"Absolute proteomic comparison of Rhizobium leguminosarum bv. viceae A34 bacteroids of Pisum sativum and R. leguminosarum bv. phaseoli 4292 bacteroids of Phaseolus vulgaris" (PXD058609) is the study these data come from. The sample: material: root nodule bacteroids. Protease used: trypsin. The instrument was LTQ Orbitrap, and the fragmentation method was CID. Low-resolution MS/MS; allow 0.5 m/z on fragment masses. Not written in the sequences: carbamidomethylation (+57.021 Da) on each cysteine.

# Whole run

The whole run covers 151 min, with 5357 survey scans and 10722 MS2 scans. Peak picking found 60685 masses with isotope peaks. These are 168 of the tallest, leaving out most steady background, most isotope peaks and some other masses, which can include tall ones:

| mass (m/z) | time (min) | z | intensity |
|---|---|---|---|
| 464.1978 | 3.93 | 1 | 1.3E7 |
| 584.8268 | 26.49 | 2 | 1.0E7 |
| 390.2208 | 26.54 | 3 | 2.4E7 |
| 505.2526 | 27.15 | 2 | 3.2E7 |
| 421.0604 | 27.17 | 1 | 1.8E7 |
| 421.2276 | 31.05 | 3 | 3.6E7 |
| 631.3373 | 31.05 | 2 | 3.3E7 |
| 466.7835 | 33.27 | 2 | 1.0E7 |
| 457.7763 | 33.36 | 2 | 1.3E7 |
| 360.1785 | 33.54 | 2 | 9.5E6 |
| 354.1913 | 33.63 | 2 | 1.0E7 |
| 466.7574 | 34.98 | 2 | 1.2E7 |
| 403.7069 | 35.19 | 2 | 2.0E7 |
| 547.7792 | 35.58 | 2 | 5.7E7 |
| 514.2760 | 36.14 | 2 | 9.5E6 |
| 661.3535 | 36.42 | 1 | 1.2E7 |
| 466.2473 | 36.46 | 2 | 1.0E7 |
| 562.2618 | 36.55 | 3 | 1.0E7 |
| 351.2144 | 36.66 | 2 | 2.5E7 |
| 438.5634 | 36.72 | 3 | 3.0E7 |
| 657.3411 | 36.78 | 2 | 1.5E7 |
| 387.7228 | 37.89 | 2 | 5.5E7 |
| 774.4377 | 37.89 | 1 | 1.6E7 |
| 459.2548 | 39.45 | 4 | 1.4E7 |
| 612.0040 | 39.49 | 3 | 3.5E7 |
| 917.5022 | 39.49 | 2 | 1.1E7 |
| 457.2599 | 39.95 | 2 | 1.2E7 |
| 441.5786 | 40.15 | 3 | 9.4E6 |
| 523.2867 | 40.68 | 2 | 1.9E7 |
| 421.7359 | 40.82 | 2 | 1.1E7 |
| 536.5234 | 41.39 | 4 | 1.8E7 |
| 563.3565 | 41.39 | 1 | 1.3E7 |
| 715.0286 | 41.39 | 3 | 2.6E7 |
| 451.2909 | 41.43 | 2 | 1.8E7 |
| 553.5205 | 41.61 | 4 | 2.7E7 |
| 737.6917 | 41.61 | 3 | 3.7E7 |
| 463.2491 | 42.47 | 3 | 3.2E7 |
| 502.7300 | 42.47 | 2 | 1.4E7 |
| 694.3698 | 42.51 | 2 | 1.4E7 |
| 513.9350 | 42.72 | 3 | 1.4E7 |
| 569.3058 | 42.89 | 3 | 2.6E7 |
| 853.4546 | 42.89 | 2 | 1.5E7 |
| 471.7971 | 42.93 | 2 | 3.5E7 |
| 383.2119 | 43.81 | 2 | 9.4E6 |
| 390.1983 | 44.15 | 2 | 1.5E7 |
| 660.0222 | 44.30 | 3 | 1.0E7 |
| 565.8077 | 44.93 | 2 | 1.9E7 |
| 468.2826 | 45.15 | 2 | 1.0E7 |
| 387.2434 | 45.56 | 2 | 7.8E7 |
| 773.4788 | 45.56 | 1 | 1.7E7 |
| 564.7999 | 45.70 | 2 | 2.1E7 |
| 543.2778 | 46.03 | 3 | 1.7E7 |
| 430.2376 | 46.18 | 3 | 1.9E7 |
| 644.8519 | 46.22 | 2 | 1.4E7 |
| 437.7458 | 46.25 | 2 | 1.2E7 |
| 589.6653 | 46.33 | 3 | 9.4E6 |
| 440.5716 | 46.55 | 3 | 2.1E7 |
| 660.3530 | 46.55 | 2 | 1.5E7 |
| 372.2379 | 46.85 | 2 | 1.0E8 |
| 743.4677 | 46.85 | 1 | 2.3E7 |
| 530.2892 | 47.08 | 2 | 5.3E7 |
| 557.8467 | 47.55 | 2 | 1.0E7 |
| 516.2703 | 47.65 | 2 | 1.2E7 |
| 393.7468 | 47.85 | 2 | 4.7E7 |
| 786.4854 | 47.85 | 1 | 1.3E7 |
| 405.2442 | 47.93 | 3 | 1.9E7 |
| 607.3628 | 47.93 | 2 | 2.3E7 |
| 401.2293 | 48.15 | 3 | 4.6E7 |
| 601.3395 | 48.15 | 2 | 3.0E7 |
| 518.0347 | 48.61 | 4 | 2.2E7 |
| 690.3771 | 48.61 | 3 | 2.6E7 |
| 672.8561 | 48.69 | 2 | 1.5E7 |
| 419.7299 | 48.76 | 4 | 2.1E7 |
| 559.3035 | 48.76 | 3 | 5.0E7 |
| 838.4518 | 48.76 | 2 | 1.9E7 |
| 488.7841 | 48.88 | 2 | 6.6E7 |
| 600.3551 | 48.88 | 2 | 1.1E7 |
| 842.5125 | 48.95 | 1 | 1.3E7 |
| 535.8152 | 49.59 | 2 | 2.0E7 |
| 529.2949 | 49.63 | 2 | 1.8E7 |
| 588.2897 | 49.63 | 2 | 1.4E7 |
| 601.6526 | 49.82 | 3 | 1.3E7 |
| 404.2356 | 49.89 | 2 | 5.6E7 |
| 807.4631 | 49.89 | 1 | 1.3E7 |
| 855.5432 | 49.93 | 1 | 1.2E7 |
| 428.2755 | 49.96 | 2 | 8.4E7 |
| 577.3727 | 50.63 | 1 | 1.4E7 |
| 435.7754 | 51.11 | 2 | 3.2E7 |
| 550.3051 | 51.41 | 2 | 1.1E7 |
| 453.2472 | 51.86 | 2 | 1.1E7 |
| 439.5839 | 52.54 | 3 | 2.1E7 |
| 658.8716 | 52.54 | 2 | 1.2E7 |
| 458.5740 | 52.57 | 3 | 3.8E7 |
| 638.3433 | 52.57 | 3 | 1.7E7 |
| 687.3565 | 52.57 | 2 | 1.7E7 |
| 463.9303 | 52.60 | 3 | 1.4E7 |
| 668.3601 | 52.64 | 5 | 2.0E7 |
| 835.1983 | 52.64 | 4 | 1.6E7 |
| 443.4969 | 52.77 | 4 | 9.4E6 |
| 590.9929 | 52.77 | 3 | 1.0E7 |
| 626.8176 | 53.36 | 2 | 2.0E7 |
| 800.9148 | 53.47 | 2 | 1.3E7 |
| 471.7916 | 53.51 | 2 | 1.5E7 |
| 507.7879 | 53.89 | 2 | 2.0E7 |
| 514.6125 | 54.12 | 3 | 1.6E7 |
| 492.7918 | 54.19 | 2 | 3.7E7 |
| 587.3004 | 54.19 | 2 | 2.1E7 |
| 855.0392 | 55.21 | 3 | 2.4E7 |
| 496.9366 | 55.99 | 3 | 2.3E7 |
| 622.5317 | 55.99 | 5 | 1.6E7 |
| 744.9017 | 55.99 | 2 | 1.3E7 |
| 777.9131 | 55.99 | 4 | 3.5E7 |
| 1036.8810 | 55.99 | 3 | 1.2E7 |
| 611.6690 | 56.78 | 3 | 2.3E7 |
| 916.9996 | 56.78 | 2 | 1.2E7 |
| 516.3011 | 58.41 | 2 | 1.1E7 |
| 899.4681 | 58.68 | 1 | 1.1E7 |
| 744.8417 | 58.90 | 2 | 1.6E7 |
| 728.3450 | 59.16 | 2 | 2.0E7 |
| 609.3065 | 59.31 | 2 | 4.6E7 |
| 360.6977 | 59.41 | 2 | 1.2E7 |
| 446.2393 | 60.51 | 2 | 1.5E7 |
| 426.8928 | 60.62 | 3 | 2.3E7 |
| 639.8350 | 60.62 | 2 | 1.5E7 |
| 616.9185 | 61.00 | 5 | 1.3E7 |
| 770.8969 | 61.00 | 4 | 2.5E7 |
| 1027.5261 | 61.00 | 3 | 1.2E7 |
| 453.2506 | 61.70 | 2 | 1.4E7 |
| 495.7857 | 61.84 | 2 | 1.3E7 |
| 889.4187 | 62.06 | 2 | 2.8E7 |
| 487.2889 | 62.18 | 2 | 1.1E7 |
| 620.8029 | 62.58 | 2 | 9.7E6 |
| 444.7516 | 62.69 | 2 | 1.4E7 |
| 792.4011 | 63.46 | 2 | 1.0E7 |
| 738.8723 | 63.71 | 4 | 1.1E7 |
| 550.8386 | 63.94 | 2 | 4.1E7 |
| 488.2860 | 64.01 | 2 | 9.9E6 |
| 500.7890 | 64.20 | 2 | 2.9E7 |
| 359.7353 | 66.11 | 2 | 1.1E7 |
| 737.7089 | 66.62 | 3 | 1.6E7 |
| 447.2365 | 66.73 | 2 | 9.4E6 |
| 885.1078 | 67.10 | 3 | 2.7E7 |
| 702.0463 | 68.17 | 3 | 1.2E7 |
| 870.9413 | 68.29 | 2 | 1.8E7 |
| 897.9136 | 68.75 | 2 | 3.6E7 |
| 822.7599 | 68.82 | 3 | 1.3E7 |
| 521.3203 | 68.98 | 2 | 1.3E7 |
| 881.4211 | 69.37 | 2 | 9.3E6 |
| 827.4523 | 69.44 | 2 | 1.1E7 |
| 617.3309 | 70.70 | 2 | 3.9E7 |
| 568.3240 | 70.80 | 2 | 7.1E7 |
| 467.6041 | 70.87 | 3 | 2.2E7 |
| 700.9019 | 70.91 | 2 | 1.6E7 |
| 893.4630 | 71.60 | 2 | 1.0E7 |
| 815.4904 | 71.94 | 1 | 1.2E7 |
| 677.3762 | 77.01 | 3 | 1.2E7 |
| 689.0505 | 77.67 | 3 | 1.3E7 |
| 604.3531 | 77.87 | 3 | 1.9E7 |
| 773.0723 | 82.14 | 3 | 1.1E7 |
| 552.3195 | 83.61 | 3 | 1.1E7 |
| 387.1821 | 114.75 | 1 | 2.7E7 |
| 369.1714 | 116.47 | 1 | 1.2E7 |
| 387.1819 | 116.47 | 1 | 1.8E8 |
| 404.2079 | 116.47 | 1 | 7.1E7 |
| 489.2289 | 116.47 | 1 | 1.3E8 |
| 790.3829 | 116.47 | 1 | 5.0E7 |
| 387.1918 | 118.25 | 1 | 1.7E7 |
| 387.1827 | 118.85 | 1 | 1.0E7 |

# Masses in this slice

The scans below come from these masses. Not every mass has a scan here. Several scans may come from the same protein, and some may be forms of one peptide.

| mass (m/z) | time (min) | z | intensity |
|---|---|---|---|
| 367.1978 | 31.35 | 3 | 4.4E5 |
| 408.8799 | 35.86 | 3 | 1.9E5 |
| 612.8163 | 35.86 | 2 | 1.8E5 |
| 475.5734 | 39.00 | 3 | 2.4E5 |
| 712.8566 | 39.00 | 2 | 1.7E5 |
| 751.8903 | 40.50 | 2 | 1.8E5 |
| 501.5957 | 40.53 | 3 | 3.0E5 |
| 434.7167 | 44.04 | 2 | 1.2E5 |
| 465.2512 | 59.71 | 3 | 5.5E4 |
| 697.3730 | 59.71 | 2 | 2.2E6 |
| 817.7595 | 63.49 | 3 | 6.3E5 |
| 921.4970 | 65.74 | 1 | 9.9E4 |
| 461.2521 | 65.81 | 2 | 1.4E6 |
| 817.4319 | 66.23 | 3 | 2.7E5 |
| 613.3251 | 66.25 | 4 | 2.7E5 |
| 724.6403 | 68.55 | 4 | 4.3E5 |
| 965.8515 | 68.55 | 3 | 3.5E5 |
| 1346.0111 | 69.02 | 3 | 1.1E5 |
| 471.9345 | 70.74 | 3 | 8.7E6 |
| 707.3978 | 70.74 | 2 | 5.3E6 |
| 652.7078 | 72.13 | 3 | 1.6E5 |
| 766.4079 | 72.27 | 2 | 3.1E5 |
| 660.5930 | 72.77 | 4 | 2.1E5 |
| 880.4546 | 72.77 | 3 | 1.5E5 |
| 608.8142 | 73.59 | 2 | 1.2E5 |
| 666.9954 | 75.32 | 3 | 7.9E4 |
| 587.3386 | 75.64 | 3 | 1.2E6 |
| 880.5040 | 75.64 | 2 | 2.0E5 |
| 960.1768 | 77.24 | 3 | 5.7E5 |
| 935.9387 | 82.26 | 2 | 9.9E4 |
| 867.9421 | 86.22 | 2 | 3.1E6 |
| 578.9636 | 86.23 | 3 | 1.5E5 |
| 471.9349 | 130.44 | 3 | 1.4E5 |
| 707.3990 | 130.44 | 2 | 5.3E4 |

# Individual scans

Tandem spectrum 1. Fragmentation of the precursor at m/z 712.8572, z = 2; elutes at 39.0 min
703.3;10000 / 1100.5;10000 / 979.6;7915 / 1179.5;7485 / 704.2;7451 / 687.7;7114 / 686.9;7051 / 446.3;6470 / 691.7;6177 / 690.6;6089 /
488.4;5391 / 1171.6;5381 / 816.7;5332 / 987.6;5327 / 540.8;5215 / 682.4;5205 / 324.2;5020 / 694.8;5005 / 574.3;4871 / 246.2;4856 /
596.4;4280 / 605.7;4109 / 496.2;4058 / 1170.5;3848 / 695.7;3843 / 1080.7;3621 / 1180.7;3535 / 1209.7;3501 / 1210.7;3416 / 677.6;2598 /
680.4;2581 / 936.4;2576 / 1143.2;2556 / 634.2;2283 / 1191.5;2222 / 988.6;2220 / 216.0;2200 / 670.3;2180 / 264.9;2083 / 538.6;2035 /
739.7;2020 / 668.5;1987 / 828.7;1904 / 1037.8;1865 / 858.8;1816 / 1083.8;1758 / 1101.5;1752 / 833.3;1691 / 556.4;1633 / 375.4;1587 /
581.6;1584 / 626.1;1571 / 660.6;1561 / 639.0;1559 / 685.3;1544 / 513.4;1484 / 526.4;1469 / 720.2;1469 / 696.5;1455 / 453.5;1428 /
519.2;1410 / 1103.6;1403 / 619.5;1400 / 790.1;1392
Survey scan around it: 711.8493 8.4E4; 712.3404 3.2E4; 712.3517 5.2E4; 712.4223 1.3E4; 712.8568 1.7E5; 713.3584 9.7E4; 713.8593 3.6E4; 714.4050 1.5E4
Candidates:
  SQETYELKAEAR (secure, 99%)
From: Large ribosomal subunit protein bL25 (rplY, A0A4Q1TXE6)
Peak assignments: 246.2 -> y2+ +AR | 375.4 -> y3+ +E | 574.3 -> y5+ +KA | 687.7 -> y6+ +L | 816.7 -> y7+ +E | 979.6 -> y8+ +Y | 1080.7 -> y9+ +T | 540.8 -> y9++ | 1209.7 -> y10+ +E | 605.7 -> y10++ | 216.0 -> b2+ +SQ | 1179.5 -> b10+ | 626.1 -> b11++ +A | 556.4 -> y5-H2O+ | 660.6 -> y11-H2O++ | 720.2 -> b6-H2O+ | 833.3 -> b7-H2O+ | 446.3 -> y4+ or b4+ | 1180.7 -> b10+ M+1

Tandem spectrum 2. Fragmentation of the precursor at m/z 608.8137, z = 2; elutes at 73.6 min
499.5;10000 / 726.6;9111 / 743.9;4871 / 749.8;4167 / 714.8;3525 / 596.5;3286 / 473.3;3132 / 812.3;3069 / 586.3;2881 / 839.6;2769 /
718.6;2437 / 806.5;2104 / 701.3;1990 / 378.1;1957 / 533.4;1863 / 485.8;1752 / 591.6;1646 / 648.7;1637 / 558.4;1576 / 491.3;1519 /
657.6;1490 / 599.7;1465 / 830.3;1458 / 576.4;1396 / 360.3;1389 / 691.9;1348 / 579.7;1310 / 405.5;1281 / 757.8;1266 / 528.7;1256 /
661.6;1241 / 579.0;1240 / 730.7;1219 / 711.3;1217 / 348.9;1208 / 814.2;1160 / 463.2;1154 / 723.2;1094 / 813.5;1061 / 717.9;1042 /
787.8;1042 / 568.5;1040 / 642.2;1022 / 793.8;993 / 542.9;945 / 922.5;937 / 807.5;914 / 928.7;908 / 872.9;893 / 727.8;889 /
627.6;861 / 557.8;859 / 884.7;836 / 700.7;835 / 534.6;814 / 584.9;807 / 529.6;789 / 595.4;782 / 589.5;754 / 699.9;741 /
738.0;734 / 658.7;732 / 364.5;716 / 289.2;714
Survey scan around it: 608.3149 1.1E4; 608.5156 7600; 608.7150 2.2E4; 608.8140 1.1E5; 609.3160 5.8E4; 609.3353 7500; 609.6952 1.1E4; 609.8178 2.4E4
Candidates:
  MDMLLNPLNR (secure, 99%)
From: Cytochrome P450 (A4U53_36990, A0A179C0Y0)
Peak assignments: 289.2 -> y2+ +NR | 499.5 -> y4+ +PL | 726.6 -> y6+ +LN | 839.6 -> y7+ +L | 378.1 -> b3+ +MDM | 491.3 -> b4+ +L | 718.6 -> b6+ +LN | 928.7 -> b8+ +PL | 595.4 -> y5-H2O+ | 360.3 -> b3-H2O+ | 473.3 -> b4-H2O+ | 586.3 -> b5-H2O+

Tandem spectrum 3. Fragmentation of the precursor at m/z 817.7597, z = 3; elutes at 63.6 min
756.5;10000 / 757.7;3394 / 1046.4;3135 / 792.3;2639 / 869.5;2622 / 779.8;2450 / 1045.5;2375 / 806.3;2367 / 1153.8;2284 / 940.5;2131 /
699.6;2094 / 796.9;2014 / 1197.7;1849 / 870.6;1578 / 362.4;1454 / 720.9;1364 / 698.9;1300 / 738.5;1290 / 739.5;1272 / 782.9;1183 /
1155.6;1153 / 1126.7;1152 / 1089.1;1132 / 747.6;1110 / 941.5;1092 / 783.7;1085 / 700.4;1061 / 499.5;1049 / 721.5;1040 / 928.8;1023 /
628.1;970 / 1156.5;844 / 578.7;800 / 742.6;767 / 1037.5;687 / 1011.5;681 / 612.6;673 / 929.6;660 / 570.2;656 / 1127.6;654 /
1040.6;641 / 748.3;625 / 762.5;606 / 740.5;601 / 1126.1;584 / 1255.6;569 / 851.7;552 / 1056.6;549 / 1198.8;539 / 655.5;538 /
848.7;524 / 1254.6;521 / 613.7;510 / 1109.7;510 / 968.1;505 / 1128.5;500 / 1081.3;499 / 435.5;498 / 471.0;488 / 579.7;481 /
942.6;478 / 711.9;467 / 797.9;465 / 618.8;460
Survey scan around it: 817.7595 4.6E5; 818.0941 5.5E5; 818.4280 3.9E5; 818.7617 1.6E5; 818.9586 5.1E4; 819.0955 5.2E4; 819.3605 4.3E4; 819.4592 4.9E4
Candidates:
  DSAAQLRAN[+0.9840]GAVVADAALGSIHSQK (favoured, 75%)
From: Leghemoglobin alpha (LBA, P02234, Phaseolus vulgaris) (or a close relative), if the peptide is right
Peak assignments: 362.4 -> y3+ +SQK | 499.5 -> y4+ +H | 612.6 -> y5+ +I | 699.6 -> y6+ +S | 869.5 -> y8+ +LG | 435.5 -> y8++ | 940.5 -> y9+ +A | 471.0 -> y9++ | 1011.5 -> y10+ +A | 1126.7 -> y11+ +D | 1197.7 -> y12+ +A | 762.5 -> y16++ | 779.8 -> y24+++ | 742.6 -> b7+ | 1056.6 -> b11+ | 1155.6 -> b12+ +V | 578.7 -> b12++ | 1254.6 -> b13+ +V | 628.1 -> b13++ | 792.3 -> b17++ | 848.7 -> b18++ +L | 1089.1 -> b23++ | 738.5 -> y7-H2O+ | 851.7 -> y8-H2O+ | 1109.7 -> y11-NH3+ | 747.6 -> b16-H2O++ | 782.9 -> b17-H2O++ | 756.5 -> y7+ or b16++ | 700.4 -> y6+ M+1 | 870.6 -> y8+ M+1 | 941.5 -> y9+ M+1 | 1127.6 -> y11+ M+1 | 1156.5 -> b12+ M+1 | 1198.8 -> y12+ M+1

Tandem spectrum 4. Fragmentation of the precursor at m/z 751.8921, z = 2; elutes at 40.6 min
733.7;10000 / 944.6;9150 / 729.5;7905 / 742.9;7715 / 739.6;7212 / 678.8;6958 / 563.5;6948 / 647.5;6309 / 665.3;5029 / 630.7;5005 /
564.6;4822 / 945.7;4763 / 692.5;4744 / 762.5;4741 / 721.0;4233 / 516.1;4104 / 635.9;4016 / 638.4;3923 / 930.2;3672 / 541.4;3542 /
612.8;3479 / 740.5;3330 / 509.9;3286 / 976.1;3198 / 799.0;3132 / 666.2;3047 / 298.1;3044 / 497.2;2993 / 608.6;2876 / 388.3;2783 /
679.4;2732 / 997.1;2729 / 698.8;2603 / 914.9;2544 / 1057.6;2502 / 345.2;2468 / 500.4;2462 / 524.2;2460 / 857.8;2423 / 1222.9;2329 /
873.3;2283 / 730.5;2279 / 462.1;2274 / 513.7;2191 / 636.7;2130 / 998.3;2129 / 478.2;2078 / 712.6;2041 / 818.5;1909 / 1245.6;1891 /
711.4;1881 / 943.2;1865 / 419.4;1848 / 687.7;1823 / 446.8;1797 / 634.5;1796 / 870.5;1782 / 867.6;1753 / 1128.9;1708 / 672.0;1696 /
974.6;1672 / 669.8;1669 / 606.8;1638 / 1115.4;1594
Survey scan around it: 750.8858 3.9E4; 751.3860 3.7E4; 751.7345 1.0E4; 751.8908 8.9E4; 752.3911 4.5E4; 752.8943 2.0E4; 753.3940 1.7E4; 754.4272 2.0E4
Candidates:
  AGDTTISKPEDIAGK (secure, 99%)
From: Amino acid ABC transporter (CUJ84_pRLN5000143, A0A2K9ZIW0)
Peak assignments: 388.3 -> y4+ | 729.5 -> y7+ +PED | 944.6 -> y9+ +SK | 1057.6 -> y10+ +I | 630.7 -> y12++ +TT | 345.2 -> b4+ | 1115.4 -> b11+ | 711.4 -> y7-H2O+ | 742.9 -> p-H2O++ | 730.5 -> y7+ M+1 | 945.7 -> y9+ M+1

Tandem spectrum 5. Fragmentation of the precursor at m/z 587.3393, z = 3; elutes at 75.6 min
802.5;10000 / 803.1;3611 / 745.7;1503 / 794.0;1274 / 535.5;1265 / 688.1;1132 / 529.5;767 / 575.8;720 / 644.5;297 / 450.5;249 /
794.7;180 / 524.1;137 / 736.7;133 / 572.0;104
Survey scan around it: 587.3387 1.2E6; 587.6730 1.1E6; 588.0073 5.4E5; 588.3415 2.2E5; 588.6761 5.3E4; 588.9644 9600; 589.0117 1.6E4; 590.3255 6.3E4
Candidates:
  GVNDSQFLVVKEALLK (probable, 90%)
From: Leghemoglobin alpha (LBA, P02234, Phaseolus vulgaris)
Peak assignments: 450.5 -> y8++ | 644.5 -> y11++ +QFL | 688.1 -> y12++ +S | 745.7 -> y13++ +D | 802.5 -> y14++ +N | 535.5 -> y14+++ | 794.0 -> y14-NH3++ or y14-H2O++

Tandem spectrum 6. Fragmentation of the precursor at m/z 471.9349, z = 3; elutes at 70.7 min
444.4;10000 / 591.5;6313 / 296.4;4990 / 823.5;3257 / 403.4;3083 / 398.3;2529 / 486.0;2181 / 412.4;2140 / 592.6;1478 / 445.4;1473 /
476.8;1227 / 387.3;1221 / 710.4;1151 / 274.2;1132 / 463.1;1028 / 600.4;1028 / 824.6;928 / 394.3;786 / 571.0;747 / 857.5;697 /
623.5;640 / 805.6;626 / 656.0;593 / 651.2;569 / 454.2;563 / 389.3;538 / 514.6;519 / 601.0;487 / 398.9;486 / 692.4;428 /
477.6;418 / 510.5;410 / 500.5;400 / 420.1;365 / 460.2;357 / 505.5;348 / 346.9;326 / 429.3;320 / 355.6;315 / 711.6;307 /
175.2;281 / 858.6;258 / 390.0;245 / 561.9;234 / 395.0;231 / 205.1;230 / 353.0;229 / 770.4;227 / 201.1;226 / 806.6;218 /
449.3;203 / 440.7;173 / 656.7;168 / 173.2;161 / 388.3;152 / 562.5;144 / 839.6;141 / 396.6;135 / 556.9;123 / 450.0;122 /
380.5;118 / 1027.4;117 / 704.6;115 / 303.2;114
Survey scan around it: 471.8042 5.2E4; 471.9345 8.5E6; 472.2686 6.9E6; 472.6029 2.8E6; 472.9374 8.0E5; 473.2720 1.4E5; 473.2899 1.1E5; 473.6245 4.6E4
Candidates:
  LTAHAESLFGLVR (secure, 99%)
From: Leghemoglobin alpha (LBA, P02234, Phaseolus vulgaris) (or a close relative)
Peak assignments: 175.2 -> y1+ +R | 274.2 -> y2+ +V | 387.3 -> y3+ +L | 444.4 -> y4+ +G | 591.5 -> y5+ +F | 296.4 -> y5++ | 353.0 -> y6++ +L | 600.4 -> y11++ | 623.5 -> b6+ | 710.4 -> b7+ +S | 823.5 -> b8+ +L | 412.4 -> b8++ | 486.0 -> b9++ +F | 514.6 -> b10++ +G | 571.0 -> b11++ +L | 692.4 -> b7-H2O+ | 805.6 -> b8-H2O+ | 403.4 -> b8-H2O++ | 476.8 -> b9-H2O++ | 561.9 -> b11-H2O++ | 388.3 -> y3+ M+1 | 445.4 -> y4+ M+1 | 592.6 -> y5+ M+1 | 711.6 -> b7+ M+1 | 806.6 -> b8-H2O+ M+1 | 824.6 -> b8+ M+1

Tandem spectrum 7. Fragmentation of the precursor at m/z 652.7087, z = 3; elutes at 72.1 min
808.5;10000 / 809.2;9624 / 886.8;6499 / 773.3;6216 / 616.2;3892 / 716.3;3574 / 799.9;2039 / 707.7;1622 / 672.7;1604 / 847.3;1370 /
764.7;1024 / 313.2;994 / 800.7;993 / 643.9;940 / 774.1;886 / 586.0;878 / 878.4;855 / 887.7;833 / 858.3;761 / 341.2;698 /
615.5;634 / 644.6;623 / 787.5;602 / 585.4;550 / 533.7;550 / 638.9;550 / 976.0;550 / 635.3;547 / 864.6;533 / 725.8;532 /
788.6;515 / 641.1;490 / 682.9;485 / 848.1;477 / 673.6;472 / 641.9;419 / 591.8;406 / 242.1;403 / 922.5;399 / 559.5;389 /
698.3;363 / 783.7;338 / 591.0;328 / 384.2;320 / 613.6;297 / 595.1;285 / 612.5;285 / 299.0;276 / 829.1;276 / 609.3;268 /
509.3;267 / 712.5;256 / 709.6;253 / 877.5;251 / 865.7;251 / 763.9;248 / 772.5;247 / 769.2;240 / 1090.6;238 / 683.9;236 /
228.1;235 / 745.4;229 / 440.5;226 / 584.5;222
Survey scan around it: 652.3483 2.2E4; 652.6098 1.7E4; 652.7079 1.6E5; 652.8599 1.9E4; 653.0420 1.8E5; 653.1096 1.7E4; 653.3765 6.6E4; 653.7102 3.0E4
Candidates:
  IAGVANSLPNIAFVASQRK (probable, 90%)
From: Amino acid ABC transporter (CUJ84_pRLN5000143, A0A2K9ZIW0)
Peak assignments: 616.2 -> y11++ | 672.7 -> y12++ +L | 716.3 -> y13++ +S | 773.3 -> y14++ +N | 808.5 -> y15++ +A | 886.8 -> y17++ +GV | 242.1 -> b3+ +IAG | 341.2 -> b4+ +V | 313.2 -> a4+ | 799.9 -> y15-NH3++ or y15-H2O++

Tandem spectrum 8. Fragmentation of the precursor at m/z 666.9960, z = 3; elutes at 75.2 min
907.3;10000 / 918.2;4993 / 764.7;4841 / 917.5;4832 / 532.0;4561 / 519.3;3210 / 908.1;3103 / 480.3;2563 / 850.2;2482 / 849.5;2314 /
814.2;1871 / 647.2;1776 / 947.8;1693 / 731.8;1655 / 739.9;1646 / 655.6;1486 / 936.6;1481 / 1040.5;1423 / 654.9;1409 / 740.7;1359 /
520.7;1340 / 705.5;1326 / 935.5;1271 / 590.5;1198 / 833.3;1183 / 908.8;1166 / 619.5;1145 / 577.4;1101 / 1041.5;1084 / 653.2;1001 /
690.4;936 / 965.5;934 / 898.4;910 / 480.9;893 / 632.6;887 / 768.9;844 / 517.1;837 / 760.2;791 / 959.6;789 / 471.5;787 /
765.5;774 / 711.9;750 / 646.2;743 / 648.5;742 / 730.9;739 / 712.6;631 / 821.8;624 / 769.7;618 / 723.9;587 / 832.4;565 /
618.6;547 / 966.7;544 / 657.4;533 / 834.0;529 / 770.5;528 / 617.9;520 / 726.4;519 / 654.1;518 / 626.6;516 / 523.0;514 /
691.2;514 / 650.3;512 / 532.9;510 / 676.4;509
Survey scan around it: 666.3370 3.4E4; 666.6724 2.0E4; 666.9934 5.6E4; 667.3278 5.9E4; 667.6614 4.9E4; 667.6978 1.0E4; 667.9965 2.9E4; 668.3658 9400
Candidates:
  KWFGASFDTPDAVKDPAF (secure, 99%)
From: Amino acid ABC transporter (CUJ84_pRLN5000143, A0A2K9ZIW0)
Peak assignments: 577.4 -> y5+ | 676.4 -> y6+ +V | 959.6 -> y9+ +PDA | 480.3 -> y9++ | 705.5 -> y13++ | 769.7 -> y15++ +GA | 519.3 -> b4+ | 590.5 -> b5+ +A | 1040.5 -> b9+ | 520.7 -> b9++ | 711.9 -> b13++ | 833.3 -> b15++ +KD | 917.5 -> b17++ +PA | 1041.5 -> b9+ M+1

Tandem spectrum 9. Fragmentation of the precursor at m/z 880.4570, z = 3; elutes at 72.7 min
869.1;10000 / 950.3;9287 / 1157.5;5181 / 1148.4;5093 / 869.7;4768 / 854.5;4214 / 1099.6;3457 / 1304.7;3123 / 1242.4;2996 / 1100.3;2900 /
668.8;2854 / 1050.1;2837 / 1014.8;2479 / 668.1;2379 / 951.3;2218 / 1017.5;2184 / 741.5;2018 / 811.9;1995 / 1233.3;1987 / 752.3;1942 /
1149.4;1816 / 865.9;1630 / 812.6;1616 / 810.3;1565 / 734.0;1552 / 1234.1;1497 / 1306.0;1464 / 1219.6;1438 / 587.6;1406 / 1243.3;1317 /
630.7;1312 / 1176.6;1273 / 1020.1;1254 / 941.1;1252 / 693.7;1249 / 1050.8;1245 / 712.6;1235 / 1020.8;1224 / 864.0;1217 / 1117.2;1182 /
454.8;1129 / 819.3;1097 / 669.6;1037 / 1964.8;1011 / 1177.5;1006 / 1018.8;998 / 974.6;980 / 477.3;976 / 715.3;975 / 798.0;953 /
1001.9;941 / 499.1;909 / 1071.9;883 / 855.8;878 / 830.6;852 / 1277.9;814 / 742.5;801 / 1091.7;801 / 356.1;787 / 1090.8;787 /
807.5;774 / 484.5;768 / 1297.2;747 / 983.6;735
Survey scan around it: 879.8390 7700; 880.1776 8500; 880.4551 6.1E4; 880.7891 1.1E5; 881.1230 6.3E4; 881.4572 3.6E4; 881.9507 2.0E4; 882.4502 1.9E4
Candidates:
  GLRDVAELYGTEVSLQGVEEYRR (secure, 99%)
From: Amidohydrolase-related domain-containing protein (PHAVU_007G152300g, V7BFM9, Phaseolus vulgaris)
Peak assignments: 752.3 -> y5+ | 454.8 -> y7++ +GV | 668.8 -> y11++ | 811.9 -> y14++ +GTE | 950.3 -> y16++ +LY | 1014.8 -> y17++ +E | 1050.1 -> y18++ +A | 1099.6 -> y19++ +V | 1157.5 -> y20++ +D | 741.5 -> b7+ | 854.5 -> b8+ +L | 1017.5 -> b9+ +Y | 1304.7 -> b12+ +GTE | 1233.3 -> b22++ | 477.3 -> y3-NH3+ | 1219.6 -> y10-NH3+ | 941.1 -> y16-H2O++ | 1090.8 -> y19-H2O++ | 1148.4 -> y20-H2O++ or y20-NH3++ | 742.5 -> b7+ M+1

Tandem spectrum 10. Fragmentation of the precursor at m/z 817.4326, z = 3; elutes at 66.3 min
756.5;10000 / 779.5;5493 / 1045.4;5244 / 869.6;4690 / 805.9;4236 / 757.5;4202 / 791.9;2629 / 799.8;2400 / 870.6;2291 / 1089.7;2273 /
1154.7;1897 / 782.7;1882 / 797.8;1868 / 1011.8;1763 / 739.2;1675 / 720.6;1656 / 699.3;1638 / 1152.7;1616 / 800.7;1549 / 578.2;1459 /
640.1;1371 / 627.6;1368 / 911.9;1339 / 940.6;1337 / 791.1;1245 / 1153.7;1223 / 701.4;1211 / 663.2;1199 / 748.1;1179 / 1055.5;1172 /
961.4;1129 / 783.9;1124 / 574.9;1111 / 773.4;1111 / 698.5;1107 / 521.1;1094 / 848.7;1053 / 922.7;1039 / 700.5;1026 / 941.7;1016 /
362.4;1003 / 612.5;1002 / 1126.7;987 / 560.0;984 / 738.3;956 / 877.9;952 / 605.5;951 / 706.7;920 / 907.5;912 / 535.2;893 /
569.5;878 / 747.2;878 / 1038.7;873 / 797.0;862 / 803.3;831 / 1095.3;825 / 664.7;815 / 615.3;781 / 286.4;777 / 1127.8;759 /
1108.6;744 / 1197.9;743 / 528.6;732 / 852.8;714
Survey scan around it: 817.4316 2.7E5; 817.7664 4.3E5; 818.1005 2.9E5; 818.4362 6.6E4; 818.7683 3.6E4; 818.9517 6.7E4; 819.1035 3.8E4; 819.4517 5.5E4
Candidates:
  DSAAQLRANGAVVADAALGSIHSQK (secure, 99%)
From: Leghemoglobin alpha (LBA, P02234, Phaseolus vulgaris) (or a close relative)
Peak assignments: 362.4 -> y3+ +SQK | 612.5 -> y5+ +IH | 699.3 -> y6+ +S | 756.5 -> y7+ +G | 869.6 -> y8+ +L | 940.6 -> y9+ +A | 1126.7 -> y11+ +DA | 1197.9 -> y12+ +A | 698.5 -> y14++ +VV | 779.5 -> y24+++ | 1055.5 -> b11+ | 528.6 -> b11++ | 1154.7 -> b12+ +V | 578.2 -> b12++ | 627.6 -> b13++ +V | 663.2 -> b14++ +A | 720.6 -> b15++ +D | 1045.4 -> b22++ | 1152.7 -> b24++ +SQ | 1108.6 -> y11-H2O+ | 757.5 -> y7+ M+1 | 870.6 -> y8+ M+1 | 941.7 -> y9+ M+1 | 1127.8 -> y11+ M+1

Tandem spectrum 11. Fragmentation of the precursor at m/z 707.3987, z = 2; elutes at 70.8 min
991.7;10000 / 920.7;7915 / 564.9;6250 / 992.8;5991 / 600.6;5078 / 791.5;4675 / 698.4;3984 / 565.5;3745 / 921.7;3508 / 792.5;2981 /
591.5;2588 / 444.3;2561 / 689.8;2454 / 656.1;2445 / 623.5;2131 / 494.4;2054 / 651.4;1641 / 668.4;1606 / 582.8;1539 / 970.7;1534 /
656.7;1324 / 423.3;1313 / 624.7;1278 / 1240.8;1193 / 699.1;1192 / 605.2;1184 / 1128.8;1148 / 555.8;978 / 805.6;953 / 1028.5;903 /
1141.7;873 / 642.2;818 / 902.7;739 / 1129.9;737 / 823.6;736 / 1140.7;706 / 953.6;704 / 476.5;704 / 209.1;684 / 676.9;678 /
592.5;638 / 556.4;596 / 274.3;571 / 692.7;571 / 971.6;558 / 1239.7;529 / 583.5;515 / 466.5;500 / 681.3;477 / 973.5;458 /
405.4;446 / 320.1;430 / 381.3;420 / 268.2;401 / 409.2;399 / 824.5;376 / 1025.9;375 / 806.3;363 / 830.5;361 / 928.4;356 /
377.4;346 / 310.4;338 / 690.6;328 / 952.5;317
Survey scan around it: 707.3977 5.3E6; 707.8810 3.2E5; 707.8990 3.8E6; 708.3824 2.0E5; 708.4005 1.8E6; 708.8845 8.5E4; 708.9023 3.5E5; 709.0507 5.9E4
The same neutral mass as scan 6, in a different charge state and at about the same time. Recurring here: scan 6's b6+, b8+, y2+, y4+, y5+ and y11++.
Candidates:
  LTAHAESLFGLVR (secure, 99%)
From: Leghemoglobin alpha (LBA, P02234, Phaseolus vulgaris) (or a close relative)
Peak assignments: 274.3 -> y2+ +VR | 444.3 -> y4+ +GL | 591.5 -> y5+ +F | 791.5 -> y7+ +SL | 920.7 -> y8+ +E | 991.7 -> y9+ +A | 1128.8 -> y10+ +H | 564.9 -> y10++ | 600.6 -> y11++ +A | 423.3 -> b4+ | 494.4 -> b5+ +A | 623.5 -> b6+ +E | 823.6 -> b8+ +SL | 970.7 -> b9+ +F | 1140.7 -> b11+ +GL | 1239.7 -> b12+ +V | 902.7 -> y8-H2O+ | 268.2 -> b3-H2O+ | 405.4 -> b4-H2O+ | 476.5 -> b5-H2O+ | 805.6 -> b8-H2O+ | 952.5 -> b9-H2O+ | 953.6 -> b9-NH3+ | 698.4 -> p-H2O++ | 592.5 -> y5+ M+1 | 792.5 -> y7+ M+1 | 824.5 -> b8+ M+1 | 921.7 -> y8+ M+1 | 971.6 -> b9+ M+1 | 992.8 -> y9+ M+1 | 1129.9 -> y10+ M+1

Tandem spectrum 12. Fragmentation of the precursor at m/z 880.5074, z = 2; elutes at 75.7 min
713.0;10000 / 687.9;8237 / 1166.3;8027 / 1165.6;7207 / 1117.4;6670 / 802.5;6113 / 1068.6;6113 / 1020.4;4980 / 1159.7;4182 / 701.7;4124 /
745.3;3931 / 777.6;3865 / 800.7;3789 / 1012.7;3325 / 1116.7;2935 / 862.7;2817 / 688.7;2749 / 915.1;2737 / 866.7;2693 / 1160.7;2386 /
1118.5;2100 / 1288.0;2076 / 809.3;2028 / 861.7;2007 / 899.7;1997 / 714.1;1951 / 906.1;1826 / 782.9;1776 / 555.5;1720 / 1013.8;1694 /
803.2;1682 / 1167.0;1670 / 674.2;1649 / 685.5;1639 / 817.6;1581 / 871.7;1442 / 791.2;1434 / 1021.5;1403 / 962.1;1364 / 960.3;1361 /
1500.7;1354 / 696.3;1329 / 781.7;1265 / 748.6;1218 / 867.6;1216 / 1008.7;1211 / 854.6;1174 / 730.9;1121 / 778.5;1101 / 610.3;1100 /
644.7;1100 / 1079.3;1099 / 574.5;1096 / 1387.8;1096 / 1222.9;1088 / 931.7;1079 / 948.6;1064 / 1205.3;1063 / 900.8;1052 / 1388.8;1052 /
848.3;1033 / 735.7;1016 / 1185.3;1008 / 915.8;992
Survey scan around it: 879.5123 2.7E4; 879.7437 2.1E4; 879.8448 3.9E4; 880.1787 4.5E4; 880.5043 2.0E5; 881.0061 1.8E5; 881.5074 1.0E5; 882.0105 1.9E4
The same neutral mass as scan 5, at another charge and at about the same time. The peaks in common include scan 5's y11++, y12++ and y14++.
Candidates:
  GVNDSQFLVVKEALLK (secure, 99%)
From: Leghemoglobin alpha (LBA, P02234, Phaseolus vulgaris)
Peak assignments: 701.7 -> y6+ | 800.7 -> y7+ +V | 899.7 -> y8+ +V | 1012.7 -> y9+ +L | 1159.7 -> y10+ +F | 1288.0 -> y11+ +Q | 644.7 -> y11++ | 687.9 -> y12++ +S | 802.5 -> y14++ +ND | 748.6 -> b7+ | 861.7 -> b8+ +L | 1387.8 -> b13+ | 555.5 -> y5-H2O+ | 871.7 -> p-H2O++ | 900.8 -> y8+ M+1 | 1013.8 -> y9+ M+1 | 1160.7 -> y10+ M+1 | 1388.8 -> b13+ M+1

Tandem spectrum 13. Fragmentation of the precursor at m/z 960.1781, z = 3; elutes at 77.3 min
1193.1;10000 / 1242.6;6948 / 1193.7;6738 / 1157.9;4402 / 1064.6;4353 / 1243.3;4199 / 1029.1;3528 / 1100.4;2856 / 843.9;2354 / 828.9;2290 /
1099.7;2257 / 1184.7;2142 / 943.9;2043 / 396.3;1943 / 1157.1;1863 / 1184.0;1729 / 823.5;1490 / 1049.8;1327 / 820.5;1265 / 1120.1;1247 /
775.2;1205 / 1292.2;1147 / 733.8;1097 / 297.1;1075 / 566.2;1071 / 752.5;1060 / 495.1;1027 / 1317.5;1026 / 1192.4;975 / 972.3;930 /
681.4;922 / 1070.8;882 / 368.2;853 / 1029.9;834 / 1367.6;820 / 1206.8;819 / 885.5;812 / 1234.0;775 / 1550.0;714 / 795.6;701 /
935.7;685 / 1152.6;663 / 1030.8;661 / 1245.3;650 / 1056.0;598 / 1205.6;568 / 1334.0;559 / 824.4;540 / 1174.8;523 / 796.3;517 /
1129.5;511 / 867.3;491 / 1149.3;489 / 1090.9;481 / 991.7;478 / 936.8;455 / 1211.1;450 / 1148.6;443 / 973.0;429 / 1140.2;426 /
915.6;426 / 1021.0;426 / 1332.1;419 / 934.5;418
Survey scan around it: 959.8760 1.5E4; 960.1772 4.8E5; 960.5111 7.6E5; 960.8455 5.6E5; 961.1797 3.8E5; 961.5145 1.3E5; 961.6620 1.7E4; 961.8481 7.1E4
Candidates:
  AN[-17.0265]GAVVADAALGSIHSQKGVNDSQFLVVK (favoured, 70%)
From: Leghemoglobin alpha (LBA, P02234, Phaseolus vulgaris), if the peptide is right
Peak assignments: 820.5 -> y7+ | 935.7 -> y8+ +D | 1049.8 -> y9+ +N | 1148.6 -> y10+ +V | 1205.6 -> y11+ +G | 1334.0 -> y12+ +K | 775.2 -> y14++ +SQ | 843.9 -> y15++ +H | 943.9 -> y17++ +SI | 972.3 -> y18++ +G | 1099.7 -> y21++ +AAL | 1157.1 -> y22++ +D | 1193.1 -> y23++ +A | 1242.6 -> y24++ +V | 1292.2 -> y25++ +V | 885.5 -> y26+++ +A | 297.1 -> b4+ | 396.3 -> b5+ +V | 495.1 -> b6+ +V | 566.2 -> b7+ +A | 681.4 -> b8+ +D | 752.5 -> b9+ +A | 823.5 -> b10+ +A | 1193.7 -> b14+ | 915.6 -> b20++ | 1211.1 -> b25++ | 1317.5 -> b27++ +LV | 934.5 -> y17-H2O++ | 1184.0 -> y23-H2O++ | 1021.0 -> b22-H2O++ | 368.2 -> a5+ | 733.8 -> y21+++ or y6+ | 824.4 -> b10+ M+1 | 936.8 -> y8+ M+1

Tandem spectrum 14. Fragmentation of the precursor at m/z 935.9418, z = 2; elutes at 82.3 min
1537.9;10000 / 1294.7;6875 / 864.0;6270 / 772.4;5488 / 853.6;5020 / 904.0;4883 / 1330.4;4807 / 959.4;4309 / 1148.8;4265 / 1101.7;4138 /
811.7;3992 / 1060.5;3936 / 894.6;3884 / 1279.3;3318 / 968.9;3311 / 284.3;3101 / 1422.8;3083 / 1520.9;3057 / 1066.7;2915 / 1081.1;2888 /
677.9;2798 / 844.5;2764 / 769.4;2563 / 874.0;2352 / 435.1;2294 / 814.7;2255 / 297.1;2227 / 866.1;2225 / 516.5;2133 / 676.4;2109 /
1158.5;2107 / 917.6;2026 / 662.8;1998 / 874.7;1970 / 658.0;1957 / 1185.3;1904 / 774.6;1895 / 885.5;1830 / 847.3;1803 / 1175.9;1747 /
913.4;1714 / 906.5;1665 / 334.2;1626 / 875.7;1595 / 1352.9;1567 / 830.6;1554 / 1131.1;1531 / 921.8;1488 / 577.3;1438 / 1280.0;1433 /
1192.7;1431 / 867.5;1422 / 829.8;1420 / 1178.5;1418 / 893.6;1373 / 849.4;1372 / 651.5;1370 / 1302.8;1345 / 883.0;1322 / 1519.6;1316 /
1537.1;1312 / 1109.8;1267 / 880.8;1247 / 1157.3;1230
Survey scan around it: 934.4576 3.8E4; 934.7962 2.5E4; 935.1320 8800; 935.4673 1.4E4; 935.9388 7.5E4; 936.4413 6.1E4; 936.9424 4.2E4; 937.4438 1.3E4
Relative to scan 8, the neutral mass is about 128.10 Da lighter. The peaks in common include that scan's y5+, y6+ and y9+. Shifted by that mass, divided by the ion's charge: that scan's b17++ to 853.6 (b16++ here).
Candidates:
  WFGASFDTPDAVKDPAF (secure, 99%)
From: Amino acid ABC transporter (CUJ84_pRLN5000143, A0A2K9ZIW0)
Peak assignments: 577.3 -> y5+ | 676.4 -> y6+ +V | 959.4 -> y9+ +PDA | 1060.5 -> y10+ +T | 1537.9 -> y15+ | 1294.7 -> b12+ | 1422.8 -> b13+ +K | 853.6 -> b16++ +DPA | 894.6 -> b8-H2O+ | 334.2 -> b2+ or y3+ | 769.4 -> y15++ or b14++

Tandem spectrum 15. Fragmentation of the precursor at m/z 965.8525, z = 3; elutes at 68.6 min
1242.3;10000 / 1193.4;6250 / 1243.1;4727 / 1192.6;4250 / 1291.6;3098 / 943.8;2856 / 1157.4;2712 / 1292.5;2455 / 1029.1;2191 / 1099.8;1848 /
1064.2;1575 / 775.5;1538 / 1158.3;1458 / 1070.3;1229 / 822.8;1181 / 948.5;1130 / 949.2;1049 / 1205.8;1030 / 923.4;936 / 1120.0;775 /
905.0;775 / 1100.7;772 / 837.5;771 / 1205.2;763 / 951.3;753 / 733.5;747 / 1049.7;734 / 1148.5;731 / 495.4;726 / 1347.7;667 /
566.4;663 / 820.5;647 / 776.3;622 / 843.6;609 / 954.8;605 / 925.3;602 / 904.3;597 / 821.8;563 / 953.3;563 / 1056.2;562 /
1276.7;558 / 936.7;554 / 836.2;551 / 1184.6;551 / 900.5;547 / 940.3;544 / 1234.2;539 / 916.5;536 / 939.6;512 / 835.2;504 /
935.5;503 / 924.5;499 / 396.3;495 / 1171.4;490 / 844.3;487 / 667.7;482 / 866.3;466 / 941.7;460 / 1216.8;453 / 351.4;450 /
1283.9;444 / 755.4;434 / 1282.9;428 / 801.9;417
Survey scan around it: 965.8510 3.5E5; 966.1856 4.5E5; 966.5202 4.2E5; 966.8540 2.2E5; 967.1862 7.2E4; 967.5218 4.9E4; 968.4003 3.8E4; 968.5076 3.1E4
Candidates:
  ANGAVVADAALGSIHSQKGVNDSQFLVVK (secure, 99%)
From: Leghemoglobin alpha (LBA, P02234, Phaseolus vulgaris)
Peak assignments: 733.5 -> y6+ | 820.5 -> y7+ +S | 1049.7 -> y9+ +ND | 1205.8 -> y11+ +GV | 843.6 -> y15++ | 943.8 -> y17++ +SI | 1064.2 -> y20++ +ALG | 1099.8 -> y21++ +A | 1157.4 -> y22++ +D | 1192.6 -> y23++ +A | 1242.3 -> y24++ +V | 1291.6 -> y25++ +V | 1347.7 -> b15+ | 822.8 -> y24-H2O+++ or y24-NH3+++

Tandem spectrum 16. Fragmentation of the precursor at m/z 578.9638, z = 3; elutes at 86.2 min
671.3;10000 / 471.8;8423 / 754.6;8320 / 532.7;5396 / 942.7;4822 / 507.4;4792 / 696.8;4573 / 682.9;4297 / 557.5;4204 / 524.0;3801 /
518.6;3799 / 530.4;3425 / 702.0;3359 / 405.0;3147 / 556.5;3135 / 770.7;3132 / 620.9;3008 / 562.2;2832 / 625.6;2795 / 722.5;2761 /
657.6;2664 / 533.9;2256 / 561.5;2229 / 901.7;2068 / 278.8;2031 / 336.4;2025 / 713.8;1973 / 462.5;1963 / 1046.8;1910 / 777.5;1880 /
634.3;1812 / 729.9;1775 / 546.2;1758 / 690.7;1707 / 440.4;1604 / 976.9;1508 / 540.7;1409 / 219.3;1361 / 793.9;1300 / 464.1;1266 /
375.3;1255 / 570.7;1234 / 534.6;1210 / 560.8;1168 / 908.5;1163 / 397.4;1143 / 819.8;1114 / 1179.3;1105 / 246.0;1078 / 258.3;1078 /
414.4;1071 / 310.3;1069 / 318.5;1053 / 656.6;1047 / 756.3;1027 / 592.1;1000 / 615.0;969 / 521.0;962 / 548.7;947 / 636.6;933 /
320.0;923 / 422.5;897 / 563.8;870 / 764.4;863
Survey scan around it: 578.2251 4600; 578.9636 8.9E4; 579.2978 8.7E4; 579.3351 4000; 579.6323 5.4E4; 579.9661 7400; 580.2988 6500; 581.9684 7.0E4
Candidates:
  NLFSFLAN[+0.9840]GVDPTNPK (secure, 99%)
From: Leghemoglobin alpha (LBA, P02234, Phaseolus vulgaris) (or a close relative)
Peak assignments: 556.5 -> y5+ | 278.8 -> y5++ | 671.3 -> y6+ +D | 336.4 -> y6++ | 770.7 -> y7+ +V | 414.4 -> y8++ +G | 942.7 -> y9+ +N[+0.9840] | 471.8 -> y9++ | 507.4 -> y10++ +A | 563.8 -> y11++ +L | 754.6 -> y14++ +FSF | 375.3 -> b3+ +NLF | 462.5 -> b4+ +S | 722.5 -> b6+ +FL | 908.5 -> b8+ +AN[+0.9840] | 532.7 -> b10++ +GV | 524.0 -> b10-H2O++

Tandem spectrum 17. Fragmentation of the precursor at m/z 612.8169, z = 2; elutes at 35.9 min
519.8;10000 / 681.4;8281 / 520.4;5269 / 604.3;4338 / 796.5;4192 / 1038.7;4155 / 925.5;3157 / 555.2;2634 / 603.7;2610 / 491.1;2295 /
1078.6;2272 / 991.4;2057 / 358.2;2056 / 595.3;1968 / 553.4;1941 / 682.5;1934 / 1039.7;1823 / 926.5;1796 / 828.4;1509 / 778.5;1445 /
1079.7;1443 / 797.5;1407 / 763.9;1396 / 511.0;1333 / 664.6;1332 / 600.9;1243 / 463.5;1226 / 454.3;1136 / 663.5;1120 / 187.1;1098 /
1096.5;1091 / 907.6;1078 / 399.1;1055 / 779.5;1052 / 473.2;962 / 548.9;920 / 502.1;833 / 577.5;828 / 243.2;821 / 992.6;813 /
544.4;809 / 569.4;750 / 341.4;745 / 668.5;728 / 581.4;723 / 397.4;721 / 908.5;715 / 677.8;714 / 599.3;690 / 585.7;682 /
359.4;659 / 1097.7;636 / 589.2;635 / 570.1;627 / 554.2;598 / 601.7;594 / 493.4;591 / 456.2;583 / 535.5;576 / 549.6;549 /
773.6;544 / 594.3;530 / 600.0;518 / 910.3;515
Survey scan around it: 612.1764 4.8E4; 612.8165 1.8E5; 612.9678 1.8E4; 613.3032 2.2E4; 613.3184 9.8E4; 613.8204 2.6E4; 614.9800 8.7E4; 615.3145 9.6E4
Candidates:
  SVLEDQRYSK (secure, 99%)
From: Amidohydrolase-related domain-containing protein (PHAVU_007G152300g, V7BFM9, Phaseolus vulgaris)
Peak assignments: 397.4 -> y3+ +YSK | 553.4 -> y4+ +R | 681.4 -> y5+ +Q | 341.4 -> y5++ | 796.5 -> y6+ +D | 925.5 -> y7+ +E | 463.5 -> y7++ | 1038.7 -> y8+ +L | 519.8 -> y8++ | 569.4 -> y9++ +V | 187.1 -> b2+ +SV | 544.4 -> b5+ +LED | 828.4 -> b7+ +QR | 991.4 -> b8+ +Y | 1078.6 -> b9+ +S | 778.5 -> y6-H2O+ | 511.0 -> y8-H2O++ | 604.3 -> p-H2O++ | 554.2 -> y4+ M+1 | 682.5 -> y5+ M+1 | 797.5 -> y6+ M+1 | 926.5 -> y7+ M+1 | 992.6 -> b8+ M+1 | 1039.7 -> y8+ M+1 | 1079.7 -> b9+ M+1

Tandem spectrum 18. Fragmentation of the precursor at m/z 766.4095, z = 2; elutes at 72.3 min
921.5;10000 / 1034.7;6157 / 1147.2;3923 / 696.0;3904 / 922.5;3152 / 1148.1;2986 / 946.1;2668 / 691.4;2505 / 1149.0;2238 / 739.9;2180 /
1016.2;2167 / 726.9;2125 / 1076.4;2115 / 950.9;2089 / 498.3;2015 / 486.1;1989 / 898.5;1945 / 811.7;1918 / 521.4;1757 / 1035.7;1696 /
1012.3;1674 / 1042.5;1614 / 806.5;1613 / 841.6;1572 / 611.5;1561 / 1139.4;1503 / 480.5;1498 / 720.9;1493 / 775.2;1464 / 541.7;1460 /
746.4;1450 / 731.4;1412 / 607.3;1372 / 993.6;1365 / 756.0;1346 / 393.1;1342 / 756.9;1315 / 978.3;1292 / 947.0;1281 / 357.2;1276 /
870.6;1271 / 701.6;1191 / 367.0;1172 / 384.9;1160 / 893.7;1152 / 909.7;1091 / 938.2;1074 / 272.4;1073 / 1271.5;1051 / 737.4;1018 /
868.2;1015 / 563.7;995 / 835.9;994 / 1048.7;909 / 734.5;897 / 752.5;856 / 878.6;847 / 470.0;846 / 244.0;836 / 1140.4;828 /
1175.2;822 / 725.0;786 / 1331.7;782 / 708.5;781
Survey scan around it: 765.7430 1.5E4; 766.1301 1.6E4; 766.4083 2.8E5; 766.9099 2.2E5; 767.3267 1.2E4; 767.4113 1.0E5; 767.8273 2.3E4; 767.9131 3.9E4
Candidates:
  ISAILIDDGIQMDK (secure, 99%)
From: Amidohydrolase-related domain-containing protein (PHAVU_007G152300g, V7BFM9, Phaseolus vulgaris)
Peak assignments: 393.1 -> y3+ +MDK | 521.4 -> y4+ +Q | 691.4 -> y6+ +GI | 806.5 -> y7+ +D | 921.5 -> y8+ +D | 1034.7 -> y9+ +I | 1331.7 -> y12+ +AIL | 272.4 -> b3+ +ISA | 498.3 -> b5+ +IL | 611.5 -> b6+ +I | 841.6 -> b8+ +DD | 898.5 -> b9+ +G | 480.5 -> b5-H2O+ | 708.5 -> b7-H2O+ | 993.6 -> b10-H2O+ | 357.2 -> a4+ | 922.5 -> y8+ M+1 | 1035.7 -> y9+ M+1

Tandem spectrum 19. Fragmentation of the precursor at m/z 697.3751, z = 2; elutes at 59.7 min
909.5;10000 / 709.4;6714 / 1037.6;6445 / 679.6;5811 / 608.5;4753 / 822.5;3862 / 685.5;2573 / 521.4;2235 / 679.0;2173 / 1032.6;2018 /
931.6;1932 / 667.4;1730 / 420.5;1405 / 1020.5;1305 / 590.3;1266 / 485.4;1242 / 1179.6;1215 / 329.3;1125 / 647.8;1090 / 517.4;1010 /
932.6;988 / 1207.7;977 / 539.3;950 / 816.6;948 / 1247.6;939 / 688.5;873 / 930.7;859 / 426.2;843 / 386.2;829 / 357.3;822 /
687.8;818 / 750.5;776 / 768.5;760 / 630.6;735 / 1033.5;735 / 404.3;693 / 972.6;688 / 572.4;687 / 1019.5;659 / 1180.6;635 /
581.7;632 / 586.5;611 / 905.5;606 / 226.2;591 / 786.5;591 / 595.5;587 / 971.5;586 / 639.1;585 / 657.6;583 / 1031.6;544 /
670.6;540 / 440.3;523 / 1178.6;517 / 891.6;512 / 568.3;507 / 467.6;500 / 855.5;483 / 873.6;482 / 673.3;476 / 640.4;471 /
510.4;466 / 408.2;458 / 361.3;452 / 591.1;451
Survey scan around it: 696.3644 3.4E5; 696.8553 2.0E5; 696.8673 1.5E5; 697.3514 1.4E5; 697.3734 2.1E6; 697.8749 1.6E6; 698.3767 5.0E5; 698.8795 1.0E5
Candidates:
  VSGLQSITSTCLK (secure, 99%)
From: Amidohydrolase-related domain-containing protein (PHAVU_007G152300g, V7BFM9, Phaseolus vulgaris)
Peak assignments: 420.5 -> y3+ +CLK | 521.4 -> y4+ +T | 608.5 -> y5+ +S | 709.4 -> y6+ +T | 822.5 -> y7+ +I | 909.5 -> y8+ +S | 1037.6 -> y9+ +Q | 1207.7 -> y11+ +GL | 647.8 -> y12++ +S | 357.3 -> b4+ | 485.4 -> b5+ +Q | 572.4 -> b6+ +S | 685.5 -> b7+ +I | 786.5 -> b8+ +T | 873.6 -> b9+ +S | 1247.6 -> b12+ +TCL | 590.3 -> y5-H2O+ | 891.6 -> y8-H2O+ | 1019.5 -> y9-H2O+ | 1020.5 -> y9-NH3+ | 226.2 -> b3-H2O+ | 667.4 -> b7-H2O+ | 768.5 -> b8-H2O+ | 855.5 -> b9-H2O+ | 329.3 -> a4+ | 688.5 -> p-H2O++

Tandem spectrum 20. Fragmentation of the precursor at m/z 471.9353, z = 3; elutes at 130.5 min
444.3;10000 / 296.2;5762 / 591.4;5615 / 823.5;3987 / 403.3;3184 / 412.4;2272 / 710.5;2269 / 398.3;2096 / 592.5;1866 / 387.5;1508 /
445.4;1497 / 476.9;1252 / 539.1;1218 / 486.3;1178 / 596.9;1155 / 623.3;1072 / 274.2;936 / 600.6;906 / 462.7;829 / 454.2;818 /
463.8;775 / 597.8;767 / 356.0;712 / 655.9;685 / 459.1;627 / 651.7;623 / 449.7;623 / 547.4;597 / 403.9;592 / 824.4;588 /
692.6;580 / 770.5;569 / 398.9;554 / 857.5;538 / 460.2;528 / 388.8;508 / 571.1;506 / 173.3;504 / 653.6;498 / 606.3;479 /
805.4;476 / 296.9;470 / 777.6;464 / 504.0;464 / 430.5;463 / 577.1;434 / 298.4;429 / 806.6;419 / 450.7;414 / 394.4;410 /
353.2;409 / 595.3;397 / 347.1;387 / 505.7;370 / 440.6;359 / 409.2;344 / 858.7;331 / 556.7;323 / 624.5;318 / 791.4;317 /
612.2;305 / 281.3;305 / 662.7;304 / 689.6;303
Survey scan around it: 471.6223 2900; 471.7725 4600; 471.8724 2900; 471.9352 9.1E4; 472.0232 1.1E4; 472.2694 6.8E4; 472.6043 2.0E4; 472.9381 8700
The same precursor as scan 6, but 60 min later. Shared peaks include scan 6's b7+, b8+, b8++, y2+, y4+, y5+, y5++ and y11++.
Candidates:
  LTAHAESLFGLVR (secure, 99%)
From: Leghemoglobin alpha (LBA, P02234, Phaseolus vulgaris) (or a close relative)
Peak assignments: 274.2 -> y2+ +VR | 444.3 -> y4+ +GL | 591.4 -> y5+ +F | 296.2 -> y5++ | 600.6 -> y11++ | 623.3 -> b6+ | 710.5 -> b7+ +S | 823.5 -> b8+ +L | 412.4 -> b8++ | 403.3 -> b8-H2O++ | 476.9 -> b9-H2O++ | 387.5 -> y7-H2O++ or y3+ | 445.4 -> y4+ M+1 | 592.5 -> y5+ M+1 | 624.5 -> b6+ M+1 | 824.4 -> b8+ M+1

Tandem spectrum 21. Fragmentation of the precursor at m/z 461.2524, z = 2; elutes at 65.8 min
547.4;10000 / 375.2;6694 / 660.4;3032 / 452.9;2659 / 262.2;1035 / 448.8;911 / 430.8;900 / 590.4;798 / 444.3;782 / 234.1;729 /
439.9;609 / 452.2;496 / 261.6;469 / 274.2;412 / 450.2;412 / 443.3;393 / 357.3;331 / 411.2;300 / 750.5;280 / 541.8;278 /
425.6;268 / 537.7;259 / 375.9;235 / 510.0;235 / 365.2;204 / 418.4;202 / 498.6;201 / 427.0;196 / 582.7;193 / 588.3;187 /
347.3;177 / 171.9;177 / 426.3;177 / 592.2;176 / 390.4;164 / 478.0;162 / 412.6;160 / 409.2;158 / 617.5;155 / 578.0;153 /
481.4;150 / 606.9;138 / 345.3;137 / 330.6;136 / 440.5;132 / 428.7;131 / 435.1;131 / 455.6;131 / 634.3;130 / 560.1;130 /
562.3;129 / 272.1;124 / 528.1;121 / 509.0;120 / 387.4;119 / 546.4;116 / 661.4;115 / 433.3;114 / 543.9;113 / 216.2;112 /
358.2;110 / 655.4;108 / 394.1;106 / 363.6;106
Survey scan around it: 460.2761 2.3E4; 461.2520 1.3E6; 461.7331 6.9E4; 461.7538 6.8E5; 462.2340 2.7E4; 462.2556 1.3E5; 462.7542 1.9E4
Candidates:
  NFIPFAGR (probable, 90%)
From: Amidohydrolase-related domain-containing protein (PHAVU_007G152300g, V7BFM9, Phaseolus vulgaris)
Peak assignments: 450.2 -> y4+ | 547.4 -> y5+ +P | 274.2 -> y5++ | 660.4 -> y6+ +I | 262.2 -> b2+ +NF | 375.2 -> b3+ +I | 357.3 -> b3-H2O+ | 234.1 -> a2+ | 444.3 -> a4+ | 661.4 -> y6+ M+1

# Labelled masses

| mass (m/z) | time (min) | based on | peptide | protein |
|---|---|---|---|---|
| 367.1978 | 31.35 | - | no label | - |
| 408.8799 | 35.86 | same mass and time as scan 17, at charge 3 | SVLEDQRYSK | Amidohydrolase-related domain-containing protein (V7BFM9) |
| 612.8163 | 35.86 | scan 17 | SVLEDQRYSK | Amidohydrolase-related domain-containing protein (V7BFM9) |
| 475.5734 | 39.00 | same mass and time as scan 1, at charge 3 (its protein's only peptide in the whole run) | SQETYELKAEAR | rplY (rests on one peptide) |
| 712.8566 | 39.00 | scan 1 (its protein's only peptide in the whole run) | SQETYELKAEAR | rplY (rests on one peptide) |
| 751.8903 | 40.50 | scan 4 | AGDTTISKPEDIAGK | Amino acid ABC transporter (A0A2K9ZIW0) |
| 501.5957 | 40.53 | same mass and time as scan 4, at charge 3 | AGDTTISKPEDIAGK | Amino acid ABC transporter (A0A2K9ZIW0) |
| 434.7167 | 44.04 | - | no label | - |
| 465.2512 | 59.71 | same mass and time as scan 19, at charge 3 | VSGLQSITSTCLK | Amidohydrolase-related domain-containing protein (V7BFM9) |
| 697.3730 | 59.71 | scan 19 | VSGLQSITSTCLK | Amidohydrolase-related domain-containing protein (V7BFM9) |
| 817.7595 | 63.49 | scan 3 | DSAAQLRAN[+0.9840]GAVVADAALGSIHSQK (uncertain) | LBA (or a close relative), if the peptide is right |
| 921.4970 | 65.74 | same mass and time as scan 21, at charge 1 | NFIPFAGR | Amidohydrolase-related domain-containing protein (V7BFM9) |
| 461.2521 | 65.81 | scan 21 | NFIPFAGR | Amidohydrolase-related domain-containing protein (V7BFM9) |
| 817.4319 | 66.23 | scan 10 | DSAAQLRANGAVVADAALGSIHSQK | LBA (or a close relative) |
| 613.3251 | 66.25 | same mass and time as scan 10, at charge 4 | DSAAQLRANGAVVADAALGSIHSQK | LBA (or a close relative) |
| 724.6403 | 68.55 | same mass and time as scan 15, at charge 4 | ANGAVVADAALGSIHSQKGVNDSQFLVVK | LBA |
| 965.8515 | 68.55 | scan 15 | ANGAVVADAALGSIHSQKGVNDSQFLVVK | LBA |
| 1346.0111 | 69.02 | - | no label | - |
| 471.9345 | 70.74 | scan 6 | LTAHAESLFGLVR | LBA (or a close relative) |
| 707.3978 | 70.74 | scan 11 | LTAHAESLFGLVR | LBA (or a close relative) |
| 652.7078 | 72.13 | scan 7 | IAGVANSLPNIAFVASQRK | Amino acid ABC transporter (A0A2K9ZIW0) |
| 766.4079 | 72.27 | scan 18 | ISAILIDDGIQMDK | Amidohydrolase-related domain-containing protein (V7BFM9) |
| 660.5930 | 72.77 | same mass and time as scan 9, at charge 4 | GLRDVAELYGTEVSLQGVEEYRR | Amidohydrolase-related domain-containing protein (V7BFM9) |
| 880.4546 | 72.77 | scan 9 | GLRDVAELYGTEVSLQGVEEYRR | Amidohydrolase-related domain-containing protein (V7BFM9) |
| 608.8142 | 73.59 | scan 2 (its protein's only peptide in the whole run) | MDMLLNPLNR | Cytochrome P450 (A0A179C0Y0) (rests on one peptide) |
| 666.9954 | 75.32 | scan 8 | KWFGASFDTPDAVKDPAF | Amino acid ABC transporter (A0A2K9ZIW0) |
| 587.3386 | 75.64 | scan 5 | GVNDSQFLVVKEALLK | LBA |
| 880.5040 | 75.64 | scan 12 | GVNDSQFLVVKEALLK | LBA |
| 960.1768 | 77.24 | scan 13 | AN[-17.0265]GAVVADAALGSIHSQKGVNDSQFLVVK (uncertain) | LBA, if the peptide is right |
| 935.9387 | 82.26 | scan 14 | WFGASFDTPDAVKDPAF | Amino acid ABC transporter (A0A2K9ZIW0) |
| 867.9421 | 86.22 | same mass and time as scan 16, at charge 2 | NLFSFLAN[+0.9840]GVDPTNPK | LBA (or a close relative) |
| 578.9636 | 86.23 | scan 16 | NLFSFLAN[+0.9840]GVDPTNPK | LBA (or a close relative) |
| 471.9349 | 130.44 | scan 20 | LTAHAESLFGLVR | LBA (or a close relative) |
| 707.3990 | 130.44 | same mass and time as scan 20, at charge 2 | LTAHAESLFGLVR | LBA (or a close relative) |

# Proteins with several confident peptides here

- Scans 4, 7, 8 and 14: 4 peptides of Amino acid ABC transporter (CUJ84_pRLN5000143, A0A2K9ZIW0). These scans cover residues 131-145, 190-208 and 260-277 of its 277 residues.
- Scans 5, 6, 10, 11, 12, 15, 16 and 20: 5 peptides of Leghemoglobin alpha (LBA, P02234, Phaseolus vulgaris). These scans cover residues 43-112 of its 146 residues. 3 of the peptides could also come from a close relative. Scans 3 and 13 may belong here too.
- Scans 9, 17, 18, 19 and 21: 5 peptides of Amidohydrolase-related domain-containing protein (PHAVU_007G152300g, V7BFM9, Phaseolus vulgaris). These scans cover residues 97-132, 136-149, 158-165 and 296-305 of its 431 residues.